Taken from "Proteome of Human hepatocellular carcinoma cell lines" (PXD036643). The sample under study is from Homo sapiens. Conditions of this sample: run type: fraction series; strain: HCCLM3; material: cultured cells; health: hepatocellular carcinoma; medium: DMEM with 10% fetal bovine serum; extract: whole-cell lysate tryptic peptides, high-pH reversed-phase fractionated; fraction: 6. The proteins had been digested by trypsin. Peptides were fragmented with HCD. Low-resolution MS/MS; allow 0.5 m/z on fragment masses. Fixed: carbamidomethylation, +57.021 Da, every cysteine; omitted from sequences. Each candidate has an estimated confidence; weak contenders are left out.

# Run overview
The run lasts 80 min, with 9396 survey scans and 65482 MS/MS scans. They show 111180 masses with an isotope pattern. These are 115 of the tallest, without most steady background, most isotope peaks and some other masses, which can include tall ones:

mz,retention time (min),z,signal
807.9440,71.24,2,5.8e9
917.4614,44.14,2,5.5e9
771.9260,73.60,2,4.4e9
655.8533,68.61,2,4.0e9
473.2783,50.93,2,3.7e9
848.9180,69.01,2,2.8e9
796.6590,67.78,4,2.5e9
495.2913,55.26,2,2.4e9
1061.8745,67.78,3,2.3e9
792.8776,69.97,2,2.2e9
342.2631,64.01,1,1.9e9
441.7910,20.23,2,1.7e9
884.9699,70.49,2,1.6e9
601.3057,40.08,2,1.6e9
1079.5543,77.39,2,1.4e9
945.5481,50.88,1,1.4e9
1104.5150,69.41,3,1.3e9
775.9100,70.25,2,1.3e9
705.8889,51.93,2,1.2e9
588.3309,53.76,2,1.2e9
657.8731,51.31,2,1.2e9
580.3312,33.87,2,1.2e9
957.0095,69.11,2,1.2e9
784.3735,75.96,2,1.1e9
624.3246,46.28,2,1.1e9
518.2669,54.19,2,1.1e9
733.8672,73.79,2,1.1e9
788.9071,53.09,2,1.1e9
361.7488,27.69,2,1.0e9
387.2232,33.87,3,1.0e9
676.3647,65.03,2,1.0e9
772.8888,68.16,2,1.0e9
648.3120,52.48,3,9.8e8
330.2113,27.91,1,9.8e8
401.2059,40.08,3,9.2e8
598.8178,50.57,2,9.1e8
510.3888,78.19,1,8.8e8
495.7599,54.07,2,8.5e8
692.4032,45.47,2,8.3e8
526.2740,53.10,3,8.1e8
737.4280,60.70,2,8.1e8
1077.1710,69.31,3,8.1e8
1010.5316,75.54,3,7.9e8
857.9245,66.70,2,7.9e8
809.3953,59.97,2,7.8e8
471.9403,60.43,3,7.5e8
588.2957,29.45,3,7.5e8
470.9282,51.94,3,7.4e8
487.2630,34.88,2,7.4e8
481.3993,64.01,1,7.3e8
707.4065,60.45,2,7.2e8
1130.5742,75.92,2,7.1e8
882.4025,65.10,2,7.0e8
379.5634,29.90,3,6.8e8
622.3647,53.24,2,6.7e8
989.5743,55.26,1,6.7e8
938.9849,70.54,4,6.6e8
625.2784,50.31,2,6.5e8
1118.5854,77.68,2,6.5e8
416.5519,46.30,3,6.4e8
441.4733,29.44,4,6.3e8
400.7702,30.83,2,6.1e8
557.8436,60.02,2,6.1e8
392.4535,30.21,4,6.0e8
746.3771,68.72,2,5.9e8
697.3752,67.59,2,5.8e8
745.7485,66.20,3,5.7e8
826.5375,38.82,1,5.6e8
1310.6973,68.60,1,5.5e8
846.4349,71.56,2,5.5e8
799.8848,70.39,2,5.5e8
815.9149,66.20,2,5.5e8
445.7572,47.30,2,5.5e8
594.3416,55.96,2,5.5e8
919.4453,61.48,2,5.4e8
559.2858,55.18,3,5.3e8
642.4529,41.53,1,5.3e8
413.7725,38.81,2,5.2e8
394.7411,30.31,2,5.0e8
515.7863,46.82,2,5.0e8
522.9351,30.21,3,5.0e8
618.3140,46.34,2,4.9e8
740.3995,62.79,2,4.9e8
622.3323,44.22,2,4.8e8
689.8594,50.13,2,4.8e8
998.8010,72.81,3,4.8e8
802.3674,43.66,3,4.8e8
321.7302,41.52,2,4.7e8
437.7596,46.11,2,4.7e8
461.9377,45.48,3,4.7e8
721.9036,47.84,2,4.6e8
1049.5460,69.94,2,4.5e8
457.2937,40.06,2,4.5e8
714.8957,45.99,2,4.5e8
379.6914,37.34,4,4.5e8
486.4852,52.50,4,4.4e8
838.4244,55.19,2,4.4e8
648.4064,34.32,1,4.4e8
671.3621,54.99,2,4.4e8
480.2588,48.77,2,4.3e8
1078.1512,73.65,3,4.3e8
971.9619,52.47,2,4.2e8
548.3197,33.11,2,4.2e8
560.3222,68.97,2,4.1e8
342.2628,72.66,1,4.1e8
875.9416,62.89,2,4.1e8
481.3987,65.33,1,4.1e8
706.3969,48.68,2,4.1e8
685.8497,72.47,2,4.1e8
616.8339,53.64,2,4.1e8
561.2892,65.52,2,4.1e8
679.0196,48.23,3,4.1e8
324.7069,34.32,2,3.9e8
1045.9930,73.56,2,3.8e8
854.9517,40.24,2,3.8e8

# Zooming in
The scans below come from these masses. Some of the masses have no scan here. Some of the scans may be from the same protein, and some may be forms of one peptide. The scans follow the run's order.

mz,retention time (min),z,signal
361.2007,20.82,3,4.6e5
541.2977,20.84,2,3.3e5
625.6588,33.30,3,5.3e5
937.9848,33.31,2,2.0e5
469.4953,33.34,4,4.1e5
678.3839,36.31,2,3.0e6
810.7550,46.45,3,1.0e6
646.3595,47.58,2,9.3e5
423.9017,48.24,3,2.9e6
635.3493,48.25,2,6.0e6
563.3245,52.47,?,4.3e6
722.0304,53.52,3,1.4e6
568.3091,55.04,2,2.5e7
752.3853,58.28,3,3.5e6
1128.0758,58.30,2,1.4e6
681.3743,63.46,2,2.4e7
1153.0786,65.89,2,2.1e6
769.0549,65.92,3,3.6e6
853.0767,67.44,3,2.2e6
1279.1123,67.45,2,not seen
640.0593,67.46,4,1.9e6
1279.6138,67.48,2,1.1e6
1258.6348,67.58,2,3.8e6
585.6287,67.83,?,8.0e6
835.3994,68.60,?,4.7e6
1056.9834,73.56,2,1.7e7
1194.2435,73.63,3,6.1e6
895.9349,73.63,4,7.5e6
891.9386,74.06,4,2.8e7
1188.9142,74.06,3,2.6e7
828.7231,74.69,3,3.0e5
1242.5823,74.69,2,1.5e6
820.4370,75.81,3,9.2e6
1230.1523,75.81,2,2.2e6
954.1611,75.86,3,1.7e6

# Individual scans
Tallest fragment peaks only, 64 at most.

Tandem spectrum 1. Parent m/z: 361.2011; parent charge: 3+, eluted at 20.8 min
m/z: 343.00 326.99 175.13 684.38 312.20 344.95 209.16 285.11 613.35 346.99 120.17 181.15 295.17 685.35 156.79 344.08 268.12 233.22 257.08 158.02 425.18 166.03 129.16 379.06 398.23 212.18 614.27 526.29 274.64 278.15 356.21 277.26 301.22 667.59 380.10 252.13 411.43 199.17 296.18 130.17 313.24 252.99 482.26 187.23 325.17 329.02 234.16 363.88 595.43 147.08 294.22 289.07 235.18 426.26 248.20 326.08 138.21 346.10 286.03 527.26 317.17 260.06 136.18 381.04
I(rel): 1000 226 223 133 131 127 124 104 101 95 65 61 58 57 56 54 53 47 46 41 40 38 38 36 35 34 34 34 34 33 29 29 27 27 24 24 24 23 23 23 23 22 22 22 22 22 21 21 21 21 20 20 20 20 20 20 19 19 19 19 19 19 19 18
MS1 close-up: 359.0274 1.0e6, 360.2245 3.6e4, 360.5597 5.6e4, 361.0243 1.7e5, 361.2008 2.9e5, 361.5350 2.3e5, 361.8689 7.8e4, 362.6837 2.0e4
Suggested sequence: LFHASTLHR
Conf.: very high
From: Eukaryotic translation initiation factor 3 subunit A (EIF3A, Q14152)
Interpreted peaks: y6++ 343.00; y1 175.13; y6 684.38; y2 312.20; y5 613.35; imm. F 120.17; y2-NH3 295.17; y6 isotope 685.35; y3 425.18; b3 398.23; y5 isotope 614.27; y4 526.29; y2-H2O 294.22

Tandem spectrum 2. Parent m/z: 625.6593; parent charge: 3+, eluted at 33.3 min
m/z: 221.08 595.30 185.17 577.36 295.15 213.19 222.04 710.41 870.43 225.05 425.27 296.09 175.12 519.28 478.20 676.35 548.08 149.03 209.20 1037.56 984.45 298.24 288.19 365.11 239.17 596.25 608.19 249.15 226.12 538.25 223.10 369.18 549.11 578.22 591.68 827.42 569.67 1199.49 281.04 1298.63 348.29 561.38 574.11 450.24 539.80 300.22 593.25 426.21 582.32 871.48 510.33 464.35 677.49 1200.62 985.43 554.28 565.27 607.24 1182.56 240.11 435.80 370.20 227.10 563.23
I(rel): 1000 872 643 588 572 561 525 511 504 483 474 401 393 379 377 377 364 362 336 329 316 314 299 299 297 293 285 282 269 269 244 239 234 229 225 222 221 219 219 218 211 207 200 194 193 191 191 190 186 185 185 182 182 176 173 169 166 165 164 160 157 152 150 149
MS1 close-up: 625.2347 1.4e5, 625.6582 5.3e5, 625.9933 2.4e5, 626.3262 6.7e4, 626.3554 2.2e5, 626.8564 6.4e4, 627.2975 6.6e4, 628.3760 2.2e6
Suggested sequence: LVQHVVSQNCDGLHLR
Conf.: very high
From: NAD-dependent protein deacetylase sirtuin-7 (SIRT7, Q9NRC8)
Interpreted peaks: y5 595.30; a2 185.17; b5 577.36; b2 213.19; y6 710.41; y7 870.43; y3 425.27; y1 175.12; b4 478.20; b6 676.35; y8 984.45; y5++ 298.24; y2 288.19; y5 isotope 596.25; y4 538.25; b5 isotope 578.22; y10 1199.49; y11 1298.63; a4 450.24; y3 isotope 426.21; y7 isotope 871.48; b6 isotope 677.49; y10 isotope 1200.62; y8 isotope 985.43; y10-NH3 1182.56; y7++ 435.80

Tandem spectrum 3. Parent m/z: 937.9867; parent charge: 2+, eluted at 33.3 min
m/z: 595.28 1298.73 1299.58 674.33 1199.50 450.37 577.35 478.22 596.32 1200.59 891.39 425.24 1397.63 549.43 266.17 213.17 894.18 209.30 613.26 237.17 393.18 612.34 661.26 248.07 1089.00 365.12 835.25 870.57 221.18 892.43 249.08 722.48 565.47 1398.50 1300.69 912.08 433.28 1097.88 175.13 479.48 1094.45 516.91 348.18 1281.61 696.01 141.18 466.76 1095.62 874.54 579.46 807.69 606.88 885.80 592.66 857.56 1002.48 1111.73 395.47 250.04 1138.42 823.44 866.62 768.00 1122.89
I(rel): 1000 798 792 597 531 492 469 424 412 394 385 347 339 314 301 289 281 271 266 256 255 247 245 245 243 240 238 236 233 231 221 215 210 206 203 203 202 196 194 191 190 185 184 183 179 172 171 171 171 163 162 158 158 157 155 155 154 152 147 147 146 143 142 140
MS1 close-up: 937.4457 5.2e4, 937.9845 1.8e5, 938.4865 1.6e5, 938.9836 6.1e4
Same neutral mass as scan 2, in a different charge state and at about the same time. The peaks in common include scan 2's b2, b4, y1, y3, y5, y10 and y11.
Suggested sequence: LVQHVVSQNCDGLHLR
Conf.: very high
From: NAD-dependent protein deacetylase sirtuin-7 (SIRT7, Q9NRC8)
Interpreted peaks: y5 595.28; y11 1298.73; y11 isotope 1299.58; y10 1199.50; b5 or y5-H2O 577.35; b4 478.22; y5 isotope 596.32; y10 isotope 1200.59; b8 891.39; y3 425.24; y12 1397.63; b2 213.17; b8 isotope 892.43; y12 isotope 1398.50; y1 175.13; y9-H2O 1094.45; y13++ 768.00

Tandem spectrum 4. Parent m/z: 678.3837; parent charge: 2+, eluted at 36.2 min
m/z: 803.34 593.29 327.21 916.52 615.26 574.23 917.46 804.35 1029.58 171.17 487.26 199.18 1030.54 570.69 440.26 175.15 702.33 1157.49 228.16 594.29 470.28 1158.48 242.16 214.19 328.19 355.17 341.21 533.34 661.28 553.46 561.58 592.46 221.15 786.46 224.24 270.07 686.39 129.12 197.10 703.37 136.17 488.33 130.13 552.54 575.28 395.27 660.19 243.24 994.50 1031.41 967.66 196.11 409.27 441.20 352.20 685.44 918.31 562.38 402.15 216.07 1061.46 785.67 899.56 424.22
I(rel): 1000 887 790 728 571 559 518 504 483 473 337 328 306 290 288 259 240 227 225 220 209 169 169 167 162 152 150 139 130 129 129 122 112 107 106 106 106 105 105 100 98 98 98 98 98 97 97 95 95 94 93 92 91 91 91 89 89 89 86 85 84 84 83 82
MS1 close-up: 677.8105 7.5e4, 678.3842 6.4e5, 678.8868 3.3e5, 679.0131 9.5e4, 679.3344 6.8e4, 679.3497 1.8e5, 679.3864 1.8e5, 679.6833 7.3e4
Suggested sequence: VVQLITQSPSQR
Conf.: very high
From: Ankyrin repeat domain-containing protein 27 (ANKRD27, Q96NW4)
Interpreted peaks: y7 803.34; b3 327.21; y8 916.52; y5 574.23; y8 isotope 917.46; y7 isotope 804.35; y9 1029.58; a2 171.17; y4 487.26; b2 199.18; y9 isotope 1030.54; b4 440.26; y1 175.15; y6 702.33; y10 1157.49; y4-NH3 470.28; y10 isotope 1158.48; b5 553.46; y6 isotope 703.37; y4 isotope 488.33; y5 isotope 575.28; b4 isotope 441.20; y7++ 402.15

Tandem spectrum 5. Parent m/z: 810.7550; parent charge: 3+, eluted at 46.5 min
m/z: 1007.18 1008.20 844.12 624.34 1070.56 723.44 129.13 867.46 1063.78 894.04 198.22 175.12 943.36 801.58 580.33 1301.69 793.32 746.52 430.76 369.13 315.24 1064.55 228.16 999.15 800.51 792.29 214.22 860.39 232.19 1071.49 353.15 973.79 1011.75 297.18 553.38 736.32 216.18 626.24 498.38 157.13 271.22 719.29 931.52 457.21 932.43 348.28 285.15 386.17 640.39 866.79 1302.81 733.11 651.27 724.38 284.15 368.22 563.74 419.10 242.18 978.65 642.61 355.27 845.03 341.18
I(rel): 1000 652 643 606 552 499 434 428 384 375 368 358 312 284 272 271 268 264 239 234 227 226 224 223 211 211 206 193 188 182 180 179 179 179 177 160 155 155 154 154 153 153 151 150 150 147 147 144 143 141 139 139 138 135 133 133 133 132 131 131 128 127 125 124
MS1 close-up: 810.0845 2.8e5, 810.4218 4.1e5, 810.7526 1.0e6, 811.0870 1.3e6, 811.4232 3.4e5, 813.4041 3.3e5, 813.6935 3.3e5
Suggested sequence: ASGLGVNVTSQDGSSPLHVAALHGR
Conf.: very high
From: Ankyrin repeat domain-containing protein 27 (ANKRD27, Q96NW4)
Interpreted peaks: y6 624.34; y10 1070.56; y7 723.44; y1 175.12; y13 1301.69; y8++ 430.76; y3 369.13; y8 860.39; y2 232.19; y10 isotope 1071.49; y19++ 973.79; y5 553.38; b3 216.18; y1-H2O 157.13; b5 386.17; y17++ 866.79; y13 isotope 1302.81; y13++ 651.27; y7 isotope 724.38; b5-H2O 368.22

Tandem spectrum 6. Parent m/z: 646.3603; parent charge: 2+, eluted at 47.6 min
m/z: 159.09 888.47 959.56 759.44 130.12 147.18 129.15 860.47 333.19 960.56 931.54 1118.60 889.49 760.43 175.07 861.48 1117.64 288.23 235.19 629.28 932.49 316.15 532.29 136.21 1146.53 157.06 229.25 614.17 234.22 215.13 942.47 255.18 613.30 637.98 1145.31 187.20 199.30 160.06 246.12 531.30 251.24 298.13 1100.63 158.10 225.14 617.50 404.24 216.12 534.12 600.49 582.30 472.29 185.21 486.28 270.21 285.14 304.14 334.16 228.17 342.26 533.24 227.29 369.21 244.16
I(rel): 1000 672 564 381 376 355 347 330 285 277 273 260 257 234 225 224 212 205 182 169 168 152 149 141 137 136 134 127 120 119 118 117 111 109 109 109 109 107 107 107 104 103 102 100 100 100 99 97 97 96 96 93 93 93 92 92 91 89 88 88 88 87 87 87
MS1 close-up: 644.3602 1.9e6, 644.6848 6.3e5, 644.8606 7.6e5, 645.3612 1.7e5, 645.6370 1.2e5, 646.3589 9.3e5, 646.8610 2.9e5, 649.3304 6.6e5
Suggested sequence: RLVYLNEAWK
Conf.: very high
From: Vitamin K epoxide reductase complex subunit 1-like protein 1 (VKORC1L1, Q8N0U8)
Interpreted peaks: imm. W 159.09; b7 888.47; b8 959.56; b6 759.44; y1-NH3 130.12; y1 147.18; a1 129.15; a7 860.47; y2 333.19; b8 isotope 960.56; a8 931.54; y9-NH3 1118.60; b7 isotope 889.49; y6 760.43; y9-H2O or a9 1117.64; y5-H2O 629.28; y2-NH3 316.15; b4 532.29; imm. Y 136.21; b8-NH3 942.47; y3 404.24; b2 270.21; y4 533.24; b3 369.21

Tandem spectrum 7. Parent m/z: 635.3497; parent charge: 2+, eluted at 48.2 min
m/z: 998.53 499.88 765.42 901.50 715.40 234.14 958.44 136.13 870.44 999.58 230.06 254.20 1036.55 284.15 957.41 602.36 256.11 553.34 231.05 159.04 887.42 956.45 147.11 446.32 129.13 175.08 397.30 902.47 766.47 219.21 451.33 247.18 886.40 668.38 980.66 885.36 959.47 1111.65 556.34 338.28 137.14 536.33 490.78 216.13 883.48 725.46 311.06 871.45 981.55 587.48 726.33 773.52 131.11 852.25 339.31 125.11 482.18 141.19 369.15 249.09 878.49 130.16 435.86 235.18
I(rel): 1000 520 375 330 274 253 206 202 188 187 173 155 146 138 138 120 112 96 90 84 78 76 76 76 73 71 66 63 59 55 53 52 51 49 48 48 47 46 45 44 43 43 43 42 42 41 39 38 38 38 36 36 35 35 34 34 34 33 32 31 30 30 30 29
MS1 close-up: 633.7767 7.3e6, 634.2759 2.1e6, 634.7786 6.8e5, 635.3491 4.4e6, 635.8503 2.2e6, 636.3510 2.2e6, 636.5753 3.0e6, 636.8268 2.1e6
Suggested sequence: GTLPWLRPDSK
Conf.: very high
From: S-adenosylmethionine synthase isoform type-2 (MAT2A, P31153)
Interpreted peaks: y8 998.53; y8++ 499.88; y7 901.50; y6 715.40; y2 234.14; y8 isotope 999.58; b3-H2O 254.20; b9 1036.55; y5 602.36; b10-H2O++ 553.34; y1 147.11; y4 446.32; y1-H2O 129.13; y7 isotope 902.47; y7++ 451.33; b6 668.38; y9 1111.65; y9++ 556.34; y2-H2O 216.13; y7-H2O 883.48; a2 131.11; b2-H2O 141.19; b4 369.15

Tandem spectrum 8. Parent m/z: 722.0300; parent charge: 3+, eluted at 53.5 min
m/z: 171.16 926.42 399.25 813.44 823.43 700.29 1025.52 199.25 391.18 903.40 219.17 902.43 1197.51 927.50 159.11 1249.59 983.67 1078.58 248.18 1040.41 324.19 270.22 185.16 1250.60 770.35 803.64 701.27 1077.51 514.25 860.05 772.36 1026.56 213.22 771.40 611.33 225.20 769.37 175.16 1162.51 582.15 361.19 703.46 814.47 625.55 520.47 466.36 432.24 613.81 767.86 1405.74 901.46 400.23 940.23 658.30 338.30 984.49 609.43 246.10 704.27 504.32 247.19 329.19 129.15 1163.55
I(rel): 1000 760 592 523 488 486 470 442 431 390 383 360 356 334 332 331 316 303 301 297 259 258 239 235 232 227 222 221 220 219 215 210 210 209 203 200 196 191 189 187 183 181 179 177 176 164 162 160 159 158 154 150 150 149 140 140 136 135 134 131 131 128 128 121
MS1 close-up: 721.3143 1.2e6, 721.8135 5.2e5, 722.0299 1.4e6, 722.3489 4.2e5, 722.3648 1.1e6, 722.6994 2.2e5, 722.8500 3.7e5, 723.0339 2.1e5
Suggested sequence: VVSCLAEGVSHVIIGEDHSR
Conf.: very high
From: DNA ligase 4 (LIG4, P49917)
Interpreted peaks: a2 171.16; y8 926.42; y3 399.25; y7 813.44; y6 700.29; y9 1025.52; b2 199.25; y8 isotope 927.50; y11 1249.59; y18++ 983.67; y11 isotope 1250.60; y15++ 803.64; y6 isotope 701.27; y4 514.25; y16++ 860.05; y9 isotope 1026.56; y1 175.16; y10 1162.51; y10++ 582.15; y13++ 703.46; y7 isotope 814.47; y11++ 625.55; y14++ 767.86; y13 1405.74; y3 isotope 400.23; y17++ 940.23; y10 isotope 1163.55

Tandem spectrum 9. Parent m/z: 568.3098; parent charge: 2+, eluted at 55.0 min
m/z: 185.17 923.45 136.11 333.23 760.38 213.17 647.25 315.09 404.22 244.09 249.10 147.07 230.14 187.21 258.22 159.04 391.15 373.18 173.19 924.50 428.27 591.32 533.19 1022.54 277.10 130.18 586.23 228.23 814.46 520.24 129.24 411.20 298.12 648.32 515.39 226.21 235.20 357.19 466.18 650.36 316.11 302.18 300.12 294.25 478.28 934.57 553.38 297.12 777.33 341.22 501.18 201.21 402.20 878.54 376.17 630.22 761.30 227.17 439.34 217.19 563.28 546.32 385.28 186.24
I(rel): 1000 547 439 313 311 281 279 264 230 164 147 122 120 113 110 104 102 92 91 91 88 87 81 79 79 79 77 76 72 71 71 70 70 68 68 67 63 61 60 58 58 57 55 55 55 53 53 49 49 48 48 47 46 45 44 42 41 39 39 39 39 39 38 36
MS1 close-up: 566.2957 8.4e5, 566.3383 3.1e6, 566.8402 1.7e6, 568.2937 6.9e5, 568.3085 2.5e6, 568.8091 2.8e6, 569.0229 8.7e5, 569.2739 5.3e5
Compared with scan 6, the neutral mass is about 156.10 Da lighter. The peaks in common include scan 6's y1, y2, y3, y4 and y6. Shifted by that mass: scan 6's b3 to 213.17 (b2 here), b4 to 376.17 (b3 here).
Suggested sequence: LVYLNEAWK
Conf.: very high
From: Vitamin K epoxide reductase complex subunit 1-like protein 1 (VKORC1L1, Q8N0U8)
Interpreted peaks: a2 185.17; y7 923.45; imm. Y 136.11; y2 333.23; y6 760.38; b2 213.17; y5 647.25; y2-H2O or y5-H2O++ 315.09; y3 404.22; y1 147.07; y4-H2O++ 258.22; imm. W 159.04; y7 isotope 924.50; y4 533.19; y8 1022.54; b5-NH3 586.23; y5 isotope 648.32; b3 376.17; y5-NH3 630.22; y6 isotope 761.30

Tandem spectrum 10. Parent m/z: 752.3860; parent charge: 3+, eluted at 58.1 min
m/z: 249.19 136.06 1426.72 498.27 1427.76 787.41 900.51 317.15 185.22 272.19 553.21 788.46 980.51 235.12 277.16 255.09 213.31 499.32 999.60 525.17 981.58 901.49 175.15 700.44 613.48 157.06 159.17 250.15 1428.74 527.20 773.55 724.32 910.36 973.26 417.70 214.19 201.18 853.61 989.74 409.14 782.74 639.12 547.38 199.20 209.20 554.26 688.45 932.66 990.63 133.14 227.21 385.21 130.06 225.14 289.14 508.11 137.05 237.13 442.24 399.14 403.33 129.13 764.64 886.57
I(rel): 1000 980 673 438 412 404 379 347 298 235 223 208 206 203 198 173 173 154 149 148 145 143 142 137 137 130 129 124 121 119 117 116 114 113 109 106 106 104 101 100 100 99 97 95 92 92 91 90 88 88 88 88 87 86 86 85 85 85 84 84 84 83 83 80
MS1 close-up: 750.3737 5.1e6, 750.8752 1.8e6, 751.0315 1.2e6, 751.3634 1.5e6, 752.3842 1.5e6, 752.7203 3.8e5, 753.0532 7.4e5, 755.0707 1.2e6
Suggested sequence: YICGVVHPSNEVLSSDILPR
Conf.: very high
From: Integrator complex subunit 3 (INTS3, Q68E01)
Interpreted peaks: a2 249.19; imm. Y 136.06; y13 1426.72; y4 498.27; y13 isotope 1427.76; y7 787.41; y8 900.51; y2 272.19; y7 isotope 788.46; b2 277.16; y4 isotope 499.32; y9 999.60; y8 isotope 901.49; y1 175.15; y6 700.44; y5 or y11-NH3++ 613.48; y14-H2O++ 773.55; y17++ 910.36; a3 409.14; y14++ 782.74; y3 385.21

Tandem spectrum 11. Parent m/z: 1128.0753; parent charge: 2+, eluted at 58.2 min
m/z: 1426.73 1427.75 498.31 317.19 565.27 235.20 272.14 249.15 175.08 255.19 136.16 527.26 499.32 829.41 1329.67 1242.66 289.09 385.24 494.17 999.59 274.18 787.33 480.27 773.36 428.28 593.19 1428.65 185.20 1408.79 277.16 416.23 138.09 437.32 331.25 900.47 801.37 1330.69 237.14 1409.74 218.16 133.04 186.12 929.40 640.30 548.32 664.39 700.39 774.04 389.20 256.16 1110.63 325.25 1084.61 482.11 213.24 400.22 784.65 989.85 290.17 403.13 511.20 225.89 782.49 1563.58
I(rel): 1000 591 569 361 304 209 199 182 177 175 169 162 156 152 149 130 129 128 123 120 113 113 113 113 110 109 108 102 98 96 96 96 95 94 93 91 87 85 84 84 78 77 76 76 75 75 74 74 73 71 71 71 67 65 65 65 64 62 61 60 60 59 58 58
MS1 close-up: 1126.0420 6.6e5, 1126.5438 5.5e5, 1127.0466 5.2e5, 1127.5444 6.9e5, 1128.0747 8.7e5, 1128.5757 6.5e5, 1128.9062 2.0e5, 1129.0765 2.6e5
Same neutral mass as scan 10, in a different charge state and at about the same time. Shared peaks include scan 10's y3, y4, y6, y7, y8, y9, y13 and y14++.
Suggested sequence: YICGVVHPSNEVLSSDILPR
Conf.: very high
From: Integrator complex subunit 3 (INTS3, Q68E01)
Interpreted peaks: y13 1426.73; y13 isotope 1427.75; y4 498.31; a5 or y10++ 565.27; y2 272.14; a2 249.15; y1 175.08; y2-NH3 255.19; y4 isotope 499.32; b7 829.41; y12 1329.67; y11 1242.66; y3 385.24; b4 494.17; y9 999.59; y7 787.33; y4-H2O 480.27; y14-H2O++ 773.36; b5 593.19; y13-H2O 1408.79; b2 277.16; b3 437.32; y8 900.47; a7 801.37; y12 isotope 1330.69; a6 664.39; y6 700.39; y10-H2O 1110.63; y18++ 989.85; y14++ 782.49

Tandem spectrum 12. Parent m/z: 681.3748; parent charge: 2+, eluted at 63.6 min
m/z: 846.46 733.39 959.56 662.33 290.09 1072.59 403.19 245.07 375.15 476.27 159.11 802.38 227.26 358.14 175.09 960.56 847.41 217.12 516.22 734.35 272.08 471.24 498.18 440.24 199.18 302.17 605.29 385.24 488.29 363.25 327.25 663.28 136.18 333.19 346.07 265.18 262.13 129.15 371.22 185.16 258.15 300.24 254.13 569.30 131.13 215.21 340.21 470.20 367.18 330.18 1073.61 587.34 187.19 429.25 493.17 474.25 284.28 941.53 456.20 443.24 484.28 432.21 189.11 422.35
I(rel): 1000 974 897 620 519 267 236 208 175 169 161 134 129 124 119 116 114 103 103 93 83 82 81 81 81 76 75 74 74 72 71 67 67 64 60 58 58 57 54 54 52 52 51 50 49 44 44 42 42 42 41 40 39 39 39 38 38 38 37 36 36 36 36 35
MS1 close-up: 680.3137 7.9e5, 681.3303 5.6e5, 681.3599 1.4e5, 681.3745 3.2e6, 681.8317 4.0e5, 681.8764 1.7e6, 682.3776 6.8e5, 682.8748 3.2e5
Suggested sequence: TGMILLAGEITSR
Conf.: very high
From: S-adenosylmethionine synthase isoform type-2 (MAT2A, P31153)
Interpreted peaks: y8 846.46; y7 733.39; y9 959.56; y6 662.33; b3 290.09; y10 1072.59; b4 403.19; y2-NH3 245.07; a4 375.15; y4 476.27; b2 159.11; y7-H2O++ 358.14; y1 175.09; y9 isotope 960.56; y8 isotope 847.41; b5 516.22; y7 isotope 734.35; b3-H2O 272.08; y9-H2O++ 471.24; b5-H2O 498.18; y5 605.29; b4-H2O 385.24; a5 488.29; y3 363.25; y6 isotope 663.28; y3-NH3 346.07; a2 131.13; y7++ 367.18; y10 isotope 1073.61; y5-H2O 587.34; y9-H2O 941.53

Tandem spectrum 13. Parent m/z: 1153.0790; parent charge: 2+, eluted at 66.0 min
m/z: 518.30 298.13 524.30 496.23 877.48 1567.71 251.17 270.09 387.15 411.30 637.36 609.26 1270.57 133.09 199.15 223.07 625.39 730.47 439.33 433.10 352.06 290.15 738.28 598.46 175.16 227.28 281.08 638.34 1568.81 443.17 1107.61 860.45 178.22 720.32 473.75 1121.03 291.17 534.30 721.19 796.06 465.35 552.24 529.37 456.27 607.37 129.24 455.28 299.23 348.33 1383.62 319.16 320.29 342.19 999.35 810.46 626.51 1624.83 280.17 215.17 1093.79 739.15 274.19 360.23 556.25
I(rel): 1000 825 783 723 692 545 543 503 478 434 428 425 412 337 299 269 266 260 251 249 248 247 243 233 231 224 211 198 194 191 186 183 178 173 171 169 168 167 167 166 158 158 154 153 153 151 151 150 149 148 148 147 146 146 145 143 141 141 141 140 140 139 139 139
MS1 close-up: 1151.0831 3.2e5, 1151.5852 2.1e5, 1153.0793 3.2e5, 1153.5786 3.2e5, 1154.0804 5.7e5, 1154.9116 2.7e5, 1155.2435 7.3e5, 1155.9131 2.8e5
Suggested sequence: LLCHLTPSIYTEFPDETLR
Conf.: very high
From: Integrator complex subunit 3 (INTS3, Q68E01)
Interpreted peaks: y4 518.30; b4 524.30; a4 496.23; y7 877.48; y13 1567.71; b3 387.15; b5 637.36; y10 1270.57; a2 199.15; y6 730.47; b6 738.28; y1 175.16; b2 227.28; b5 isotope 638.34; y13 isotope 1568.81; y9 1107.61; y7-NH3 860.45; b6-H2O 720.32; y11 1383.62; b6 isotope 739.15

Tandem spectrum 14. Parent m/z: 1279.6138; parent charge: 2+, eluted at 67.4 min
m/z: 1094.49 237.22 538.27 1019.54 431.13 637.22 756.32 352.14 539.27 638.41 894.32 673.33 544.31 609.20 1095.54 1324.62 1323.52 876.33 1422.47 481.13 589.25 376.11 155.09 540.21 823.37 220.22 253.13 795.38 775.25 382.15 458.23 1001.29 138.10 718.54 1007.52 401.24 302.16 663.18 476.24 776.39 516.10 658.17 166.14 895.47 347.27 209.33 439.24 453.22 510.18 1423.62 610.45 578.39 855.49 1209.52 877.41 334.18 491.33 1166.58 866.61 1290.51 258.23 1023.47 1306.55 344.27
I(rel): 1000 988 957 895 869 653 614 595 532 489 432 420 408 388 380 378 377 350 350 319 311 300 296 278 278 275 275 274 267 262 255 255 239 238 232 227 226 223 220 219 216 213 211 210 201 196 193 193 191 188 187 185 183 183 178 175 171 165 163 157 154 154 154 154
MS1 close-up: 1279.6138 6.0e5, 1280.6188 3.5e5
Suggested sequence: VHDEGVWALQVNDAFTHVYSGGR picked at isotope +1
Conf.: very high
From: WD repeat-containing protein 48 (WDR48, Q8TAF3)
Interpreted peaks: y10 1094.49; b2 237.22; b5 538.27; b6 637.22; b3 352.14; b8 894.32; a6 609.20; y10 isotope 1095.54; y12 isotope 1324.62; y12 1323.52; y8 876.33; y13 1422.47; b4 481.13; y4 376.11; b7 823.37; a7 795.38; y7 775.25; b9 1007.52; b8 isotope 895.47; a4 453.22; a5 510.18; y13 isotope 1423.62; y11 1209.52; y8 isotope 877.41; b3-H2O 334.18; y9 1023.47; y12-NH3 1306.55

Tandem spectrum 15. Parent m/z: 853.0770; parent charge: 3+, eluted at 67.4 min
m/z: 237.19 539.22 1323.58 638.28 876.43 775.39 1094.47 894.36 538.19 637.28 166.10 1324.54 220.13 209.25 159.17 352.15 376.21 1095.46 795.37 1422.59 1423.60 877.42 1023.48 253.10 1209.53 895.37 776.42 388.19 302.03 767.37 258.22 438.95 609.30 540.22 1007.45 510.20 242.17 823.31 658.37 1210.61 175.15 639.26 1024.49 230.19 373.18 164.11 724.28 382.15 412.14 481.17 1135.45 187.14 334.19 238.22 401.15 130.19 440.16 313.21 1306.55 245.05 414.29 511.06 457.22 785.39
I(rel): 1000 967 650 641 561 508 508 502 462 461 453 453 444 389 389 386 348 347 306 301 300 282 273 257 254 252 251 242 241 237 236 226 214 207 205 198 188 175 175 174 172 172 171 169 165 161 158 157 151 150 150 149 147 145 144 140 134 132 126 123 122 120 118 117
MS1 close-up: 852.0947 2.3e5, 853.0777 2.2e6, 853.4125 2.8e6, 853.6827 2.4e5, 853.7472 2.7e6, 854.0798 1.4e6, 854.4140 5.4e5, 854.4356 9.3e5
Suggested sequence: VHDEGVWALQVNDAFTHVYSGGR
Conf.: very high
From: WD repeat-containing protein 48 (WDR48, Q8TAF3)
Interpreted peaks: b2 237.19; y5 539.22; y12 1323.58; y6 638.28; y8 876.43; y7 775.39; y10 1094.47; b8 894.36; b5 538.19; b6 637.28; y12 isotope 1324.54; a2 209.25; imm. W 159.17; b3 352.15; y4 376.21; y10 isotope 1095.46; b22+++ or a7 795.37; y13 1422.59; y13 isotope 1423.60; y8 isotope 877.42; y9 1023.48; y11 1209.53; b8 isotope 895.37; y7 isotope 776.42; y7++ 388.19; y8++ or b8-H2O++ 438.95; y5 isotope 540.22; b9 1007.45; a5 510.20; b7 823.31; y11 isotope 1210.61; y1 175.15; y6 isotope 639.26; y9 isotope 1024.49; b7++ 412.14; b4 481.17; b10 1135.45; b3-H2O 334.19; y12-NH3 1306.55

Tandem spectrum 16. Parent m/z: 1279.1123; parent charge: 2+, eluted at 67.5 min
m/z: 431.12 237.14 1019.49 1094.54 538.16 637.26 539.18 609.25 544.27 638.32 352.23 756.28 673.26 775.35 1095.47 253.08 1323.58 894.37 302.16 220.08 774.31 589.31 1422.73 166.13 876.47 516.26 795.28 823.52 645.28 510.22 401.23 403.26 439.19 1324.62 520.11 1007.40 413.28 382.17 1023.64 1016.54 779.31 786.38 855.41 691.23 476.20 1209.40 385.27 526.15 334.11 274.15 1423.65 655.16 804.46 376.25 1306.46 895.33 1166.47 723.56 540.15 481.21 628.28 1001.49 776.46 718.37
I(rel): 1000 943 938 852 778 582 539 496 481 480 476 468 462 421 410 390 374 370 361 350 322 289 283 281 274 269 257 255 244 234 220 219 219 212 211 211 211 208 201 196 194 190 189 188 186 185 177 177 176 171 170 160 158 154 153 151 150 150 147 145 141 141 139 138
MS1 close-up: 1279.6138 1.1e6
The same neutral mass as scan 15, in a different charge state and at about the same time. Recurring here: that scan's b9, y4, y6, y7, y10, y11, y12 and y13.
Suggested sequence: VHDEGVWALQVNDAFTHVYSGGR
Conf.: very high
From: WD repeat-containing protein 48 (WDR48, Q8TAF3)
Interpreted peaks: b2 237.14; y10 1094.54; b5 538.16; b6 637.26; a6 609.25; y6 638.32; b3 352.23; y7 775.35; y10 isotope 1095.47; y12 1323.58; b8 894.37; y13 1422.73; y8 or b8-H2O 876.47; a7 795.28; y15-H2O++ or b7 823.52; a5 510.22; y12 isotope 1324.62; b5-H2O 520.11; b9 1007.40; y11 1209.40; b3-H2O 334.11; y13 isotope 1423.65; y4 376.25; b8 isotope 895.33; b4 481.21; y7 isotope 776.46

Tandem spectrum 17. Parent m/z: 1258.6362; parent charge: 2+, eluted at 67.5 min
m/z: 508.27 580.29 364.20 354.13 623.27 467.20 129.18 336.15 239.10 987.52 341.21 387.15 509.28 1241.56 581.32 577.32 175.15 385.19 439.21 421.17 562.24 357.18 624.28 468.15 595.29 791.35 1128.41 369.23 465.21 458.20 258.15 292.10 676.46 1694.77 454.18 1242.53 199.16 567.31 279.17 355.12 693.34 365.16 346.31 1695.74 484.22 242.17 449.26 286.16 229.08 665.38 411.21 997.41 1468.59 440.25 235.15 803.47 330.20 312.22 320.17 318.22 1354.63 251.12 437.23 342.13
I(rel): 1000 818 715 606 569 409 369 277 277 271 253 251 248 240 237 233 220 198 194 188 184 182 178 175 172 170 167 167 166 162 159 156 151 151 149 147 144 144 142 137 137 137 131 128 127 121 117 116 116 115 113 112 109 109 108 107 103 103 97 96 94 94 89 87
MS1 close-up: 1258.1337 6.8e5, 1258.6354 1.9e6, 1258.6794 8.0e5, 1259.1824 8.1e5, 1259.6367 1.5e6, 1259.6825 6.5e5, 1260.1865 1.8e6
Suggested sequence: IIHTDIKPENILMCVDDAYVR picked at isotope +1
Conf.: very high
From: SRSF protein kinase 2 (SRPK2, P78362)
Interpreted peaks: y4 508.27; b5 580.29; b3 364.20; y5 623.27; a3 336.15; y4 isotope 509.28; y10 1241.56; b5 isotope 581.32; y1 175.15; b5-H2O 562.24; y5 isotope 624.28; y9 1128.41; b4 465.21; y14 1694.77; y10 isotope 1242.53; a2 199.16; b6 693.34; b3 isotope 365.16; b3-H2O 346.31; y14 isotope 1695.74; a6 665.38; y8 997.41; y12 1468.59; b7-H2O 803.47; y11 1354.63; y3 437.23

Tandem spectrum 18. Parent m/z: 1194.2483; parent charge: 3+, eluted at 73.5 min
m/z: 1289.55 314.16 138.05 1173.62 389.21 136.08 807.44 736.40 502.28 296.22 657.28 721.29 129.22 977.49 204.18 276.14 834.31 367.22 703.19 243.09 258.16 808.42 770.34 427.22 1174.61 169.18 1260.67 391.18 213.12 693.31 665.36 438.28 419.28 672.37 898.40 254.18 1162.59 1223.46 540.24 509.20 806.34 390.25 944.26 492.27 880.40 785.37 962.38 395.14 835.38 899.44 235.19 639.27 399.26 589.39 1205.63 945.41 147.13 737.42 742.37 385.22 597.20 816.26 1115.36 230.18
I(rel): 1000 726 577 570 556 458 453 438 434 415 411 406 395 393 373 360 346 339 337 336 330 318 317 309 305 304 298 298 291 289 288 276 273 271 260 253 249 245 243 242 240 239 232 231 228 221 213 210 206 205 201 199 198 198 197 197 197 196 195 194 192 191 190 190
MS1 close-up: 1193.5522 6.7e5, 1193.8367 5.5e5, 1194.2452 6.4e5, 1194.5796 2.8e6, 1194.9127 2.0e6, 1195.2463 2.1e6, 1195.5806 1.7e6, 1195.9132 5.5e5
Suggested sequence: ESGYM(+15.99)HIQCTKPDTVGSALNDSPVGLAAYILEK
Conf.: high
From: Epoxide hydrolase 1 (EPHX1, P07099)
Interpreted peaks: y11 1173.62; y3 389.21; imm. Y 136.08; y7 807.44; y6 736.40; y4 502.28; b6 721.29; y9 977.49; y2 276.14; b7 834.31; b6-H2O 703.19; y11 isotope 1174.61; y12 1260.67; y5 665.36; b10 1223.46; a7 806.34; b8 962.38; b7 isotope 835.38; y1 147.13; y6 isotope 737.42; b7-H2O 816.26

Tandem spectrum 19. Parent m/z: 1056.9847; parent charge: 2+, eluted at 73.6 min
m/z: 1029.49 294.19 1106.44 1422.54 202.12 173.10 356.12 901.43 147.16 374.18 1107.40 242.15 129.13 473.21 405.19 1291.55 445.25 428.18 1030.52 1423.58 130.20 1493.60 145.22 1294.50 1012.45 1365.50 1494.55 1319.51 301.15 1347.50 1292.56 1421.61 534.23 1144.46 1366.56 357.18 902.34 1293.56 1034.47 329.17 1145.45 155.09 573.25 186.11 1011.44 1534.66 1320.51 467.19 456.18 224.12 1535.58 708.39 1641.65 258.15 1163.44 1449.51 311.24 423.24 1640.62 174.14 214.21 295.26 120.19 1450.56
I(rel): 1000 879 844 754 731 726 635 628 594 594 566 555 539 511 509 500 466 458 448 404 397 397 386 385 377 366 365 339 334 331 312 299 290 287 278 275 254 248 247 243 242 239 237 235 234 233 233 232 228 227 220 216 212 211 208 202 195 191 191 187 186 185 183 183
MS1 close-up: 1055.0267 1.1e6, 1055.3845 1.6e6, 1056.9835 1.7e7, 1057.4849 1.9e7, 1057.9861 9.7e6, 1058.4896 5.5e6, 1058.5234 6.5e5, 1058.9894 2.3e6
Suggested sequence: ATSNVFAMFDQSQIQEFK with a sodium ion in place of a proton (+21.982 Da) (unlocalised)
Conf.: high
From: Myosin regulatory light polypeptide 9 (MYL9, P24844) (or a close relative)
Interpreted peaks: y8 1029.49; y2 294.19; y11 1422.54; b2 173.10; b4-H2O 356.12; y7 901.43; y1 147.16; b4 374.18; b3-H2O 242.15; y1-H2O 129.13; b5 473.21; y10 1291.55; y3 445.25; y3-NH3 428.18; y8 isotope 1030.52; y11 isotope 1423.58; y12 1493.60; a2 145.22; y8-NH3 or y17-H2O++ 1012.45; y12 isotope 1494.55; y10 isotope 1292.56; y9 1144.46; y7 isotope 902.34; y9 isotope 1145.45; b2-H2O 155.09; y4 573.25; y8-H2O 1011.44; b5-NH3 456.18; y13 isotope 1641.65; y13 1640.62; imm. F 120.19

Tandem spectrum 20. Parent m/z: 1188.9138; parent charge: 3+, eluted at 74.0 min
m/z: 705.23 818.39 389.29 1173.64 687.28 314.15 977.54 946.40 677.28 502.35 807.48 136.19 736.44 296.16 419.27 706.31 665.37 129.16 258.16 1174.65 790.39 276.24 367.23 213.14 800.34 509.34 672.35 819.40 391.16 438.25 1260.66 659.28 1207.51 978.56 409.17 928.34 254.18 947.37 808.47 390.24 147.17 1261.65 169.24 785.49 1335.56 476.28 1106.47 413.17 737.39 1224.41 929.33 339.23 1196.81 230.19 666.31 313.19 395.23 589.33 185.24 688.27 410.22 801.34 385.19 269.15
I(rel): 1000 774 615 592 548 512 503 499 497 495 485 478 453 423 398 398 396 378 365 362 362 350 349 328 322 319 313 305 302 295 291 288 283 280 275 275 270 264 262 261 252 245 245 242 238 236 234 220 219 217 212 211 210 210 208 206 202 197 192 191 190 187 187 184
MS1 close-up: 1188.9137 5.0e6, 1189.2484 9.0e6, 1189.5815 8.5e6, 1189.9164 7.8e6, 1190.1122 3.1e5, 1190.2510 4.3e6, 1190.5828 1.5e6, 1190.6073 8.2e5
Relative to scan 18, the neutral mass is about 16.00 Da lighter. The peaks in common include that scan's y3, y4, y5, y6, y7, y9, y11 and y12. Shifted by that mass: scan 18's b6 to 705.23, b7 to 818.39, b10 to 1207.51.
Suggested sequence: ESGYMHIQCTKPDTVGSALNDSPVGLAAYILEK
Conf.: very high
From: Epoxide hydrolase 1 (EPHX1, P07099)
Interpreted peaks: b6 705.23; b7 818.39; y3 389.29; y11 1173.64; b6-H2O 687.28; y9 977.54; b8 or b17++ 946.40; y4 502.35; y7 807.48; imm. Y 136.19; y6 736.44; b6 isotope 706.31; y5 665.37; y1-H2O 129.16; y11 isotope 1174.65; y2 276.24; b7-H2O 800.34; b7 isotope 819.40; y12 1260.66; b10 1207.51; y9 isotope 978.56; a4 409.17; b8-H2O 928.34; y7 isotope 808.47; y1 147.17; y12 isotope 1261.65; b11 1335.56; b9 1106.47; y6 isotope 737.39; b22++ 1196.81; y5 isotope 666.31; b6-H2O isotope 688.27; b7-H2O isotope 801.34

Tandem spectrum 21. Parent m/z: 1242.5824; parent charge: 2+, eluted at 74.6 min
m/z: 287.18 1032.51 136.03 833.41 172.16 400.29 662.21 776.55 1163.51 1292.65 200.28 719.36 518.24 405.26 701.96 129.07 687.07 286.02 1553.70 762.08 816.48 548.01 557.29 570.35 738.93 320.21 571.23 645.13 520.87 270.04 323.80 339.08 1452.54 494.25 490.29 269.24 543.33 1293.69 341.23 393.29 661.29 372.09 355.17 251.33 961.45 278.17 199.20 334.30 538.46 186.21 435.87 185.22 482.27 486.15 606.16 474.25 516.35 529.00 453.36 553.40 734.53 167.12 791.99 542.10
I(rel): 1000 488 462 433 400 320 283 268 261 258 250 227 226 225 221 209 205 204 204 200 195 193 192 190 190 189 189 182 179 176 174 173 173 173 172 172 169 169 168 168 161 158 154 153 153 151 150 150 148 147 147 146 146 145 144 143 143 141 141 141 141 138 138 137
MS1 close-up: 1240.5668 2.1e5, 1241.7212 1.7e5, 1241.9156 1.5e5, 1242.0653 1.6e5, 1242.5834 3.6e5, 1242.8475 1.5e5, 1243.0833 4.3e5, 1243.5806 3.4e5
Suggested sequence: NGDIVGYLVTCEMAQGGGPATAFR
Conf.: very high
From: Integrin beta-4 (ITGB4, P16144)
Interpreted peaks: b3 287.18; y11 or b10 1032.51; imm. Y 136.03; y9 833.41; b2 172.16; b4 400.29; y8 776.55; y12 1163.51; y13 1292.65; b7 or y7 719.36; y15 1553.70; y9-NH3 816.48; b3-NH3 270.04; y14 or b13 1452.54; y4 494.25; y13 isotope 1293.69; y3 393.29; y10 961.45; b5-NH3 482.27

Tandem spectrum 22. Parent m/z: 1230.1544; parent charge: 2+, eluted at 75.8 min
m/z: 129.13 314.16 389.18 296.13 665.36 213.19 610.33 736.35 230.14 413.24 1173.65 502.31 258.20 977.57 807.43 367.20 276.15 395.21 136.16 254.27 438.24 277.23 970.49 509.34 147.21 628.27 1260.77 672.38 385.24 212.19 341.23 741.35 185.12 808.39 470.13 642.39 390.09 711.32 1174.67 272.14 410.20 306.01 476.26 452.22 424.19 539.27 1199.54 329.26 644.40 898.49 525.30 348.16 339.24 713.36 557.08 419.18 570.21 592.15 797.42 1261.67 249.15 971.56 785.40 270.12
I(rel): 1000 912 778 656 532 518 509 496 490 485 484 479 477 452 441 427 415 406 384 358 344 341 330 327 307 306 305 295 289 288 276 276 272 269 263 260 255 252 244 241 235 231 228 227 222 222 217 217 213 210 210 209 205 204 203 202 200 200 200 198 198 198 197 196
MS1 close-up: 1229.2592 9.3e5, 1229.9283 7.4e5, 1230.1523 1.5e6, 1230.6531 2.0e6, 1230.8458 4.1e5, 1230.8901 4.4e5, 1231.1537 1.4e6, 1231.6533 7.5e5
Relative to scan 20, this peptide measures about 1105.43 Da lighter. Shared peaks include scan 20's y3, y4, y5, y6, y7, y9, y11 and y12. Shifted by that mass: that scan's b11 to 230.14 (b2 here).
Suggested sequence: TKPDTVGSALNDSPVGLAAYILEK
Conf.: very high
From: Epoxide hydrolase 1 (EPHX1, P07099)
Interpreted peaks: y1-H2O 129.13; y3 389.18; y5 665.36; b2-NH3 213.19; y6 736.35; b2 230.14; y11 1173.65; y4 502.31; y9 977.57; y7 807.43; y2 276.15; imm. Y 136.16; b10 970.49; y1 147.21; y12 1260.77; b2-H2O 212.19; y7 isotope 808.39; b6 642.39; y3 isotope 390.09; y11 isotope 1174.67; b4-H2O 424.19; b12 1199.54; b5-H2O 525.30; y12 isotope 1261.67; b10 isotope 971.56

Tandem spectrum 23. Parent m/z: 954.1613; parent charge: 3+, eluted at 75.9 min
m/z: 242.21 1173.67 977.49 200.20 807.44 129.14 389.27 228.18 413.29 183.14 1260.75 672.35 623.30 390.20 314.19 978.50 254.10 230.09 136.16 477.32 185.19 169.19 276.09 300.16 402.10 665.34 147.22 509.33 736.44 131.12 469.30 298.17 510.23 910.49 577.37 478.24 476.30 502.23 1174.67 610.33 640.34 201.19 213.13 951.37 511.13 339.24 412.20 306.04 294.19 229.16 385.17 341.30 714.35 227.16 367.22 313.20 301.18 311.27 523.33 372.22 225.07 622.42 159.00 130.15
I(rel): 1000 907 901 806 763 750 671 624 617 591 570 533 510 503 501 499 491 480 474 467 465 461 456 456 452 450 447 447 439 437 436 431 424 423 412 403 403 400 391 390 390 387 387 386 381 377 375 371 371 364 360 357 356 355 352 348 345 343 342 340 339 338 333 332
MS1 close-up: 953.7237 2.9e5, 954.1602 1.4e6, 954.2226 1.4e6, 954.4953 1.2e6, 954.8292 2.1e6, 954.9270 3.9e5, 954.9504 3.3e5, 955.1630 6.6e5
Against scan 22, this peptide measures about 401.17 Da heavier. Recurring here: that scan's y3, y4, y5, y6, y7, y9, y11 and y12.
Suggested sequence: IQCTKPDTVGSALNDSPVGLAAYILEK
Conf.: high
From: Epoxide hydrolase 1 (EPHX1, P07099)
Interpreted peaks: b2 242.21; y11 1173.67; y9 977.49; y7 807.44; y3 389.27; y12 1260.75; y9 isotope 978.50; imm. Y 136.16; y2 276.09; b3 402.10; y5 665.34; y1 147.22; y6 736.44; y4 502.23; y11 isotope 1174.67

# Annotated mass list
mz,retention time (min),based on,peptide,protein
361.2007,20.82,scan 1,LFHASTLHR,EIF3A
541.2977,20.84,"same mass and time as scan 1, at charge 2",LFHASTLHR,EIF3A
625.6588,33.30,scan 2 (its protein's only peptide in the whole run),LVQHVVSQNCDGLHLR,SIRT7 (rests on one peptide)
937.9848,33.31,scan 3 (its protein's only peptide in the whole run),LVQHVVSQNCDGLHLR,SIRT7 (rests on one peptide)
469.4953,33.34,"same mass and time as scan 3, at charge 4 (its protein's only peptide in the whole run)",LVQHVVSQNCDGLHLR,SIRT7 (rests on one peptide)
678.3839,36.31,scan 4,VVQLITQSPSQR,ANKRD27
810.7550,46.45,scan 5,ASGLGVNVTSQDGSSPLHVAALHGR,ANKRD27
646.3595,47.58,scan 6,RLVYLNEAWK,VKORC1L1
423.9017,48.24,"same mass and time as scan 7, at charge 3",GTLPWLRPDSK,MAT2A
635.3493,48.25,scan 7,GTLPWLRPDSK,MAT2A
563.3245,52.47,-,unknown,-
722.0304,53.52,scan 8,VVSCLAEGVSHVIIGEDHSR,LIG4
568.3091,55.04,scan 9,LVYLNEAWK,VKORC1L1
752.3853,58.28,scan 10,YICGVVHPSNEVLSSDILPR,INTS3
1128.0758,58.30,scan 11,YICGVVHPSNEVLSSDILPR,INTS3
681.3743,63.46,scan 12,TGMILLAGEITSR,MAT2A
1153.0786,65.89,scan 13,LLCHLTPSIYTEFPDETLR,INTS3
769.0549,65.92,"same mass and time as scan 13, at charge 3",LLCHLTPSIYTEFPDETLR,INTS3
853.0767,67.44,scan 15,VHDEGVWALQVNDAFTHVYSGGR,WDR48
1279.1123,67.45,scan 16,VHDEGVWALQVNDAFTHVYSGGR,WDR48
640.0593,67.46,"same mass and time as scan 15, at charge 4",VHDEGVWALQVNDAFTHVYSGGR,WDR48
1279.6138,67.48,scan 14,VHDEGVWALQVNDAFTHVYSGGR picked at isotope +1,WDR48
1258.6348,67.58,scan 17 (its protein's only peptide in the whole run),IIHTDIKPENILMCVDDAYVR picked at isotope +1,SRPK2 (rests on one peptide)
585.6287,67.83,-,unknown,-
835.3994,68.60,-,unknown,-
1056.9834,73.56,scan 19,ATSNVFAMFDQSQIQEFK with a sodium ion in place of a proton (+21.982 Da); the site is not settled,MYL9 (or a close relative)
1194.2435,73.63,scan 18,ESGYM(+15.99)HIQCTKPDTVGSALNDSPVGLAAYILEK,EPHX1
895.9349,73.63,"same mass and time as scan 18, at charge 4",ESGYM(+15.99)HIQCTKPDTVGSALNDSPVGLAAYILEK,EPHX1
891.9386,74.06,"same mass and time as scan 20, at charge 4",ESGYMHIQCTKPDTVGSALNDSPVGLAAYILEK,EPHX1
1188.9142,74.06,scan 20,ESGYMHIQCTKPDTVGSALNDSPVGLAAYILEK,EPHX1
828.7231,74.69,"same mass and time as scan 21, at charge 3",NGDIVGYLVTCEMAQGGGPATAFR,ITGB4
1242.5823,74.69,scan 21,NGDIVGYLVTCEMAQGGGPATAFR,ITGB4
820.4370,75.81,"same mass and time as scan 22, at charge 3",TKPDTVGSALNDSPVGLAAYILEK,EPHX1
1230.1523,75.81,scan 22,TKPDTVGSALNDSPVGLAAYILEK,EPHX1
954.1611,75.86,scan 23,IQCTKPDTVGSALNDSPVGLAAYILEK,EPHX1

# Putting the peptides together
- Scans 4 and 5: 2 peptides of Ankyrin repeat domain-containing protein 27 (ANKRD27, Q96NW4). These scans cover residues 290-301 and 732-756 of its 1050 residues.
- Scans 6 and 9: 2 peptides of Vitamin K epoxide reductase complex subunit 1-like protein 1 (VKORC1L1, Q8N0U8). These scans cover residues 159-168 of its 176 residues.
- Scans 7 and 12: 2 peptides of S-adenosylmethionine synthase isoform type-2 (MAT2A, P31153). These scans cover residues 62-74 and 171-181 of its 395 residues.
- Scans 10, 11 and 13: 2 peptides of Integrator complex subunit 3 (INTS3, Q68E01). These scans cover residues 353-372 and 738-756 of its 1043 residues.
- Scans 18, 20, 22 and 23: 3 peptides of Epoxide hydrolase 1 (EPHX1, P07099). These scans cover residues 296-328 of its 455 residues.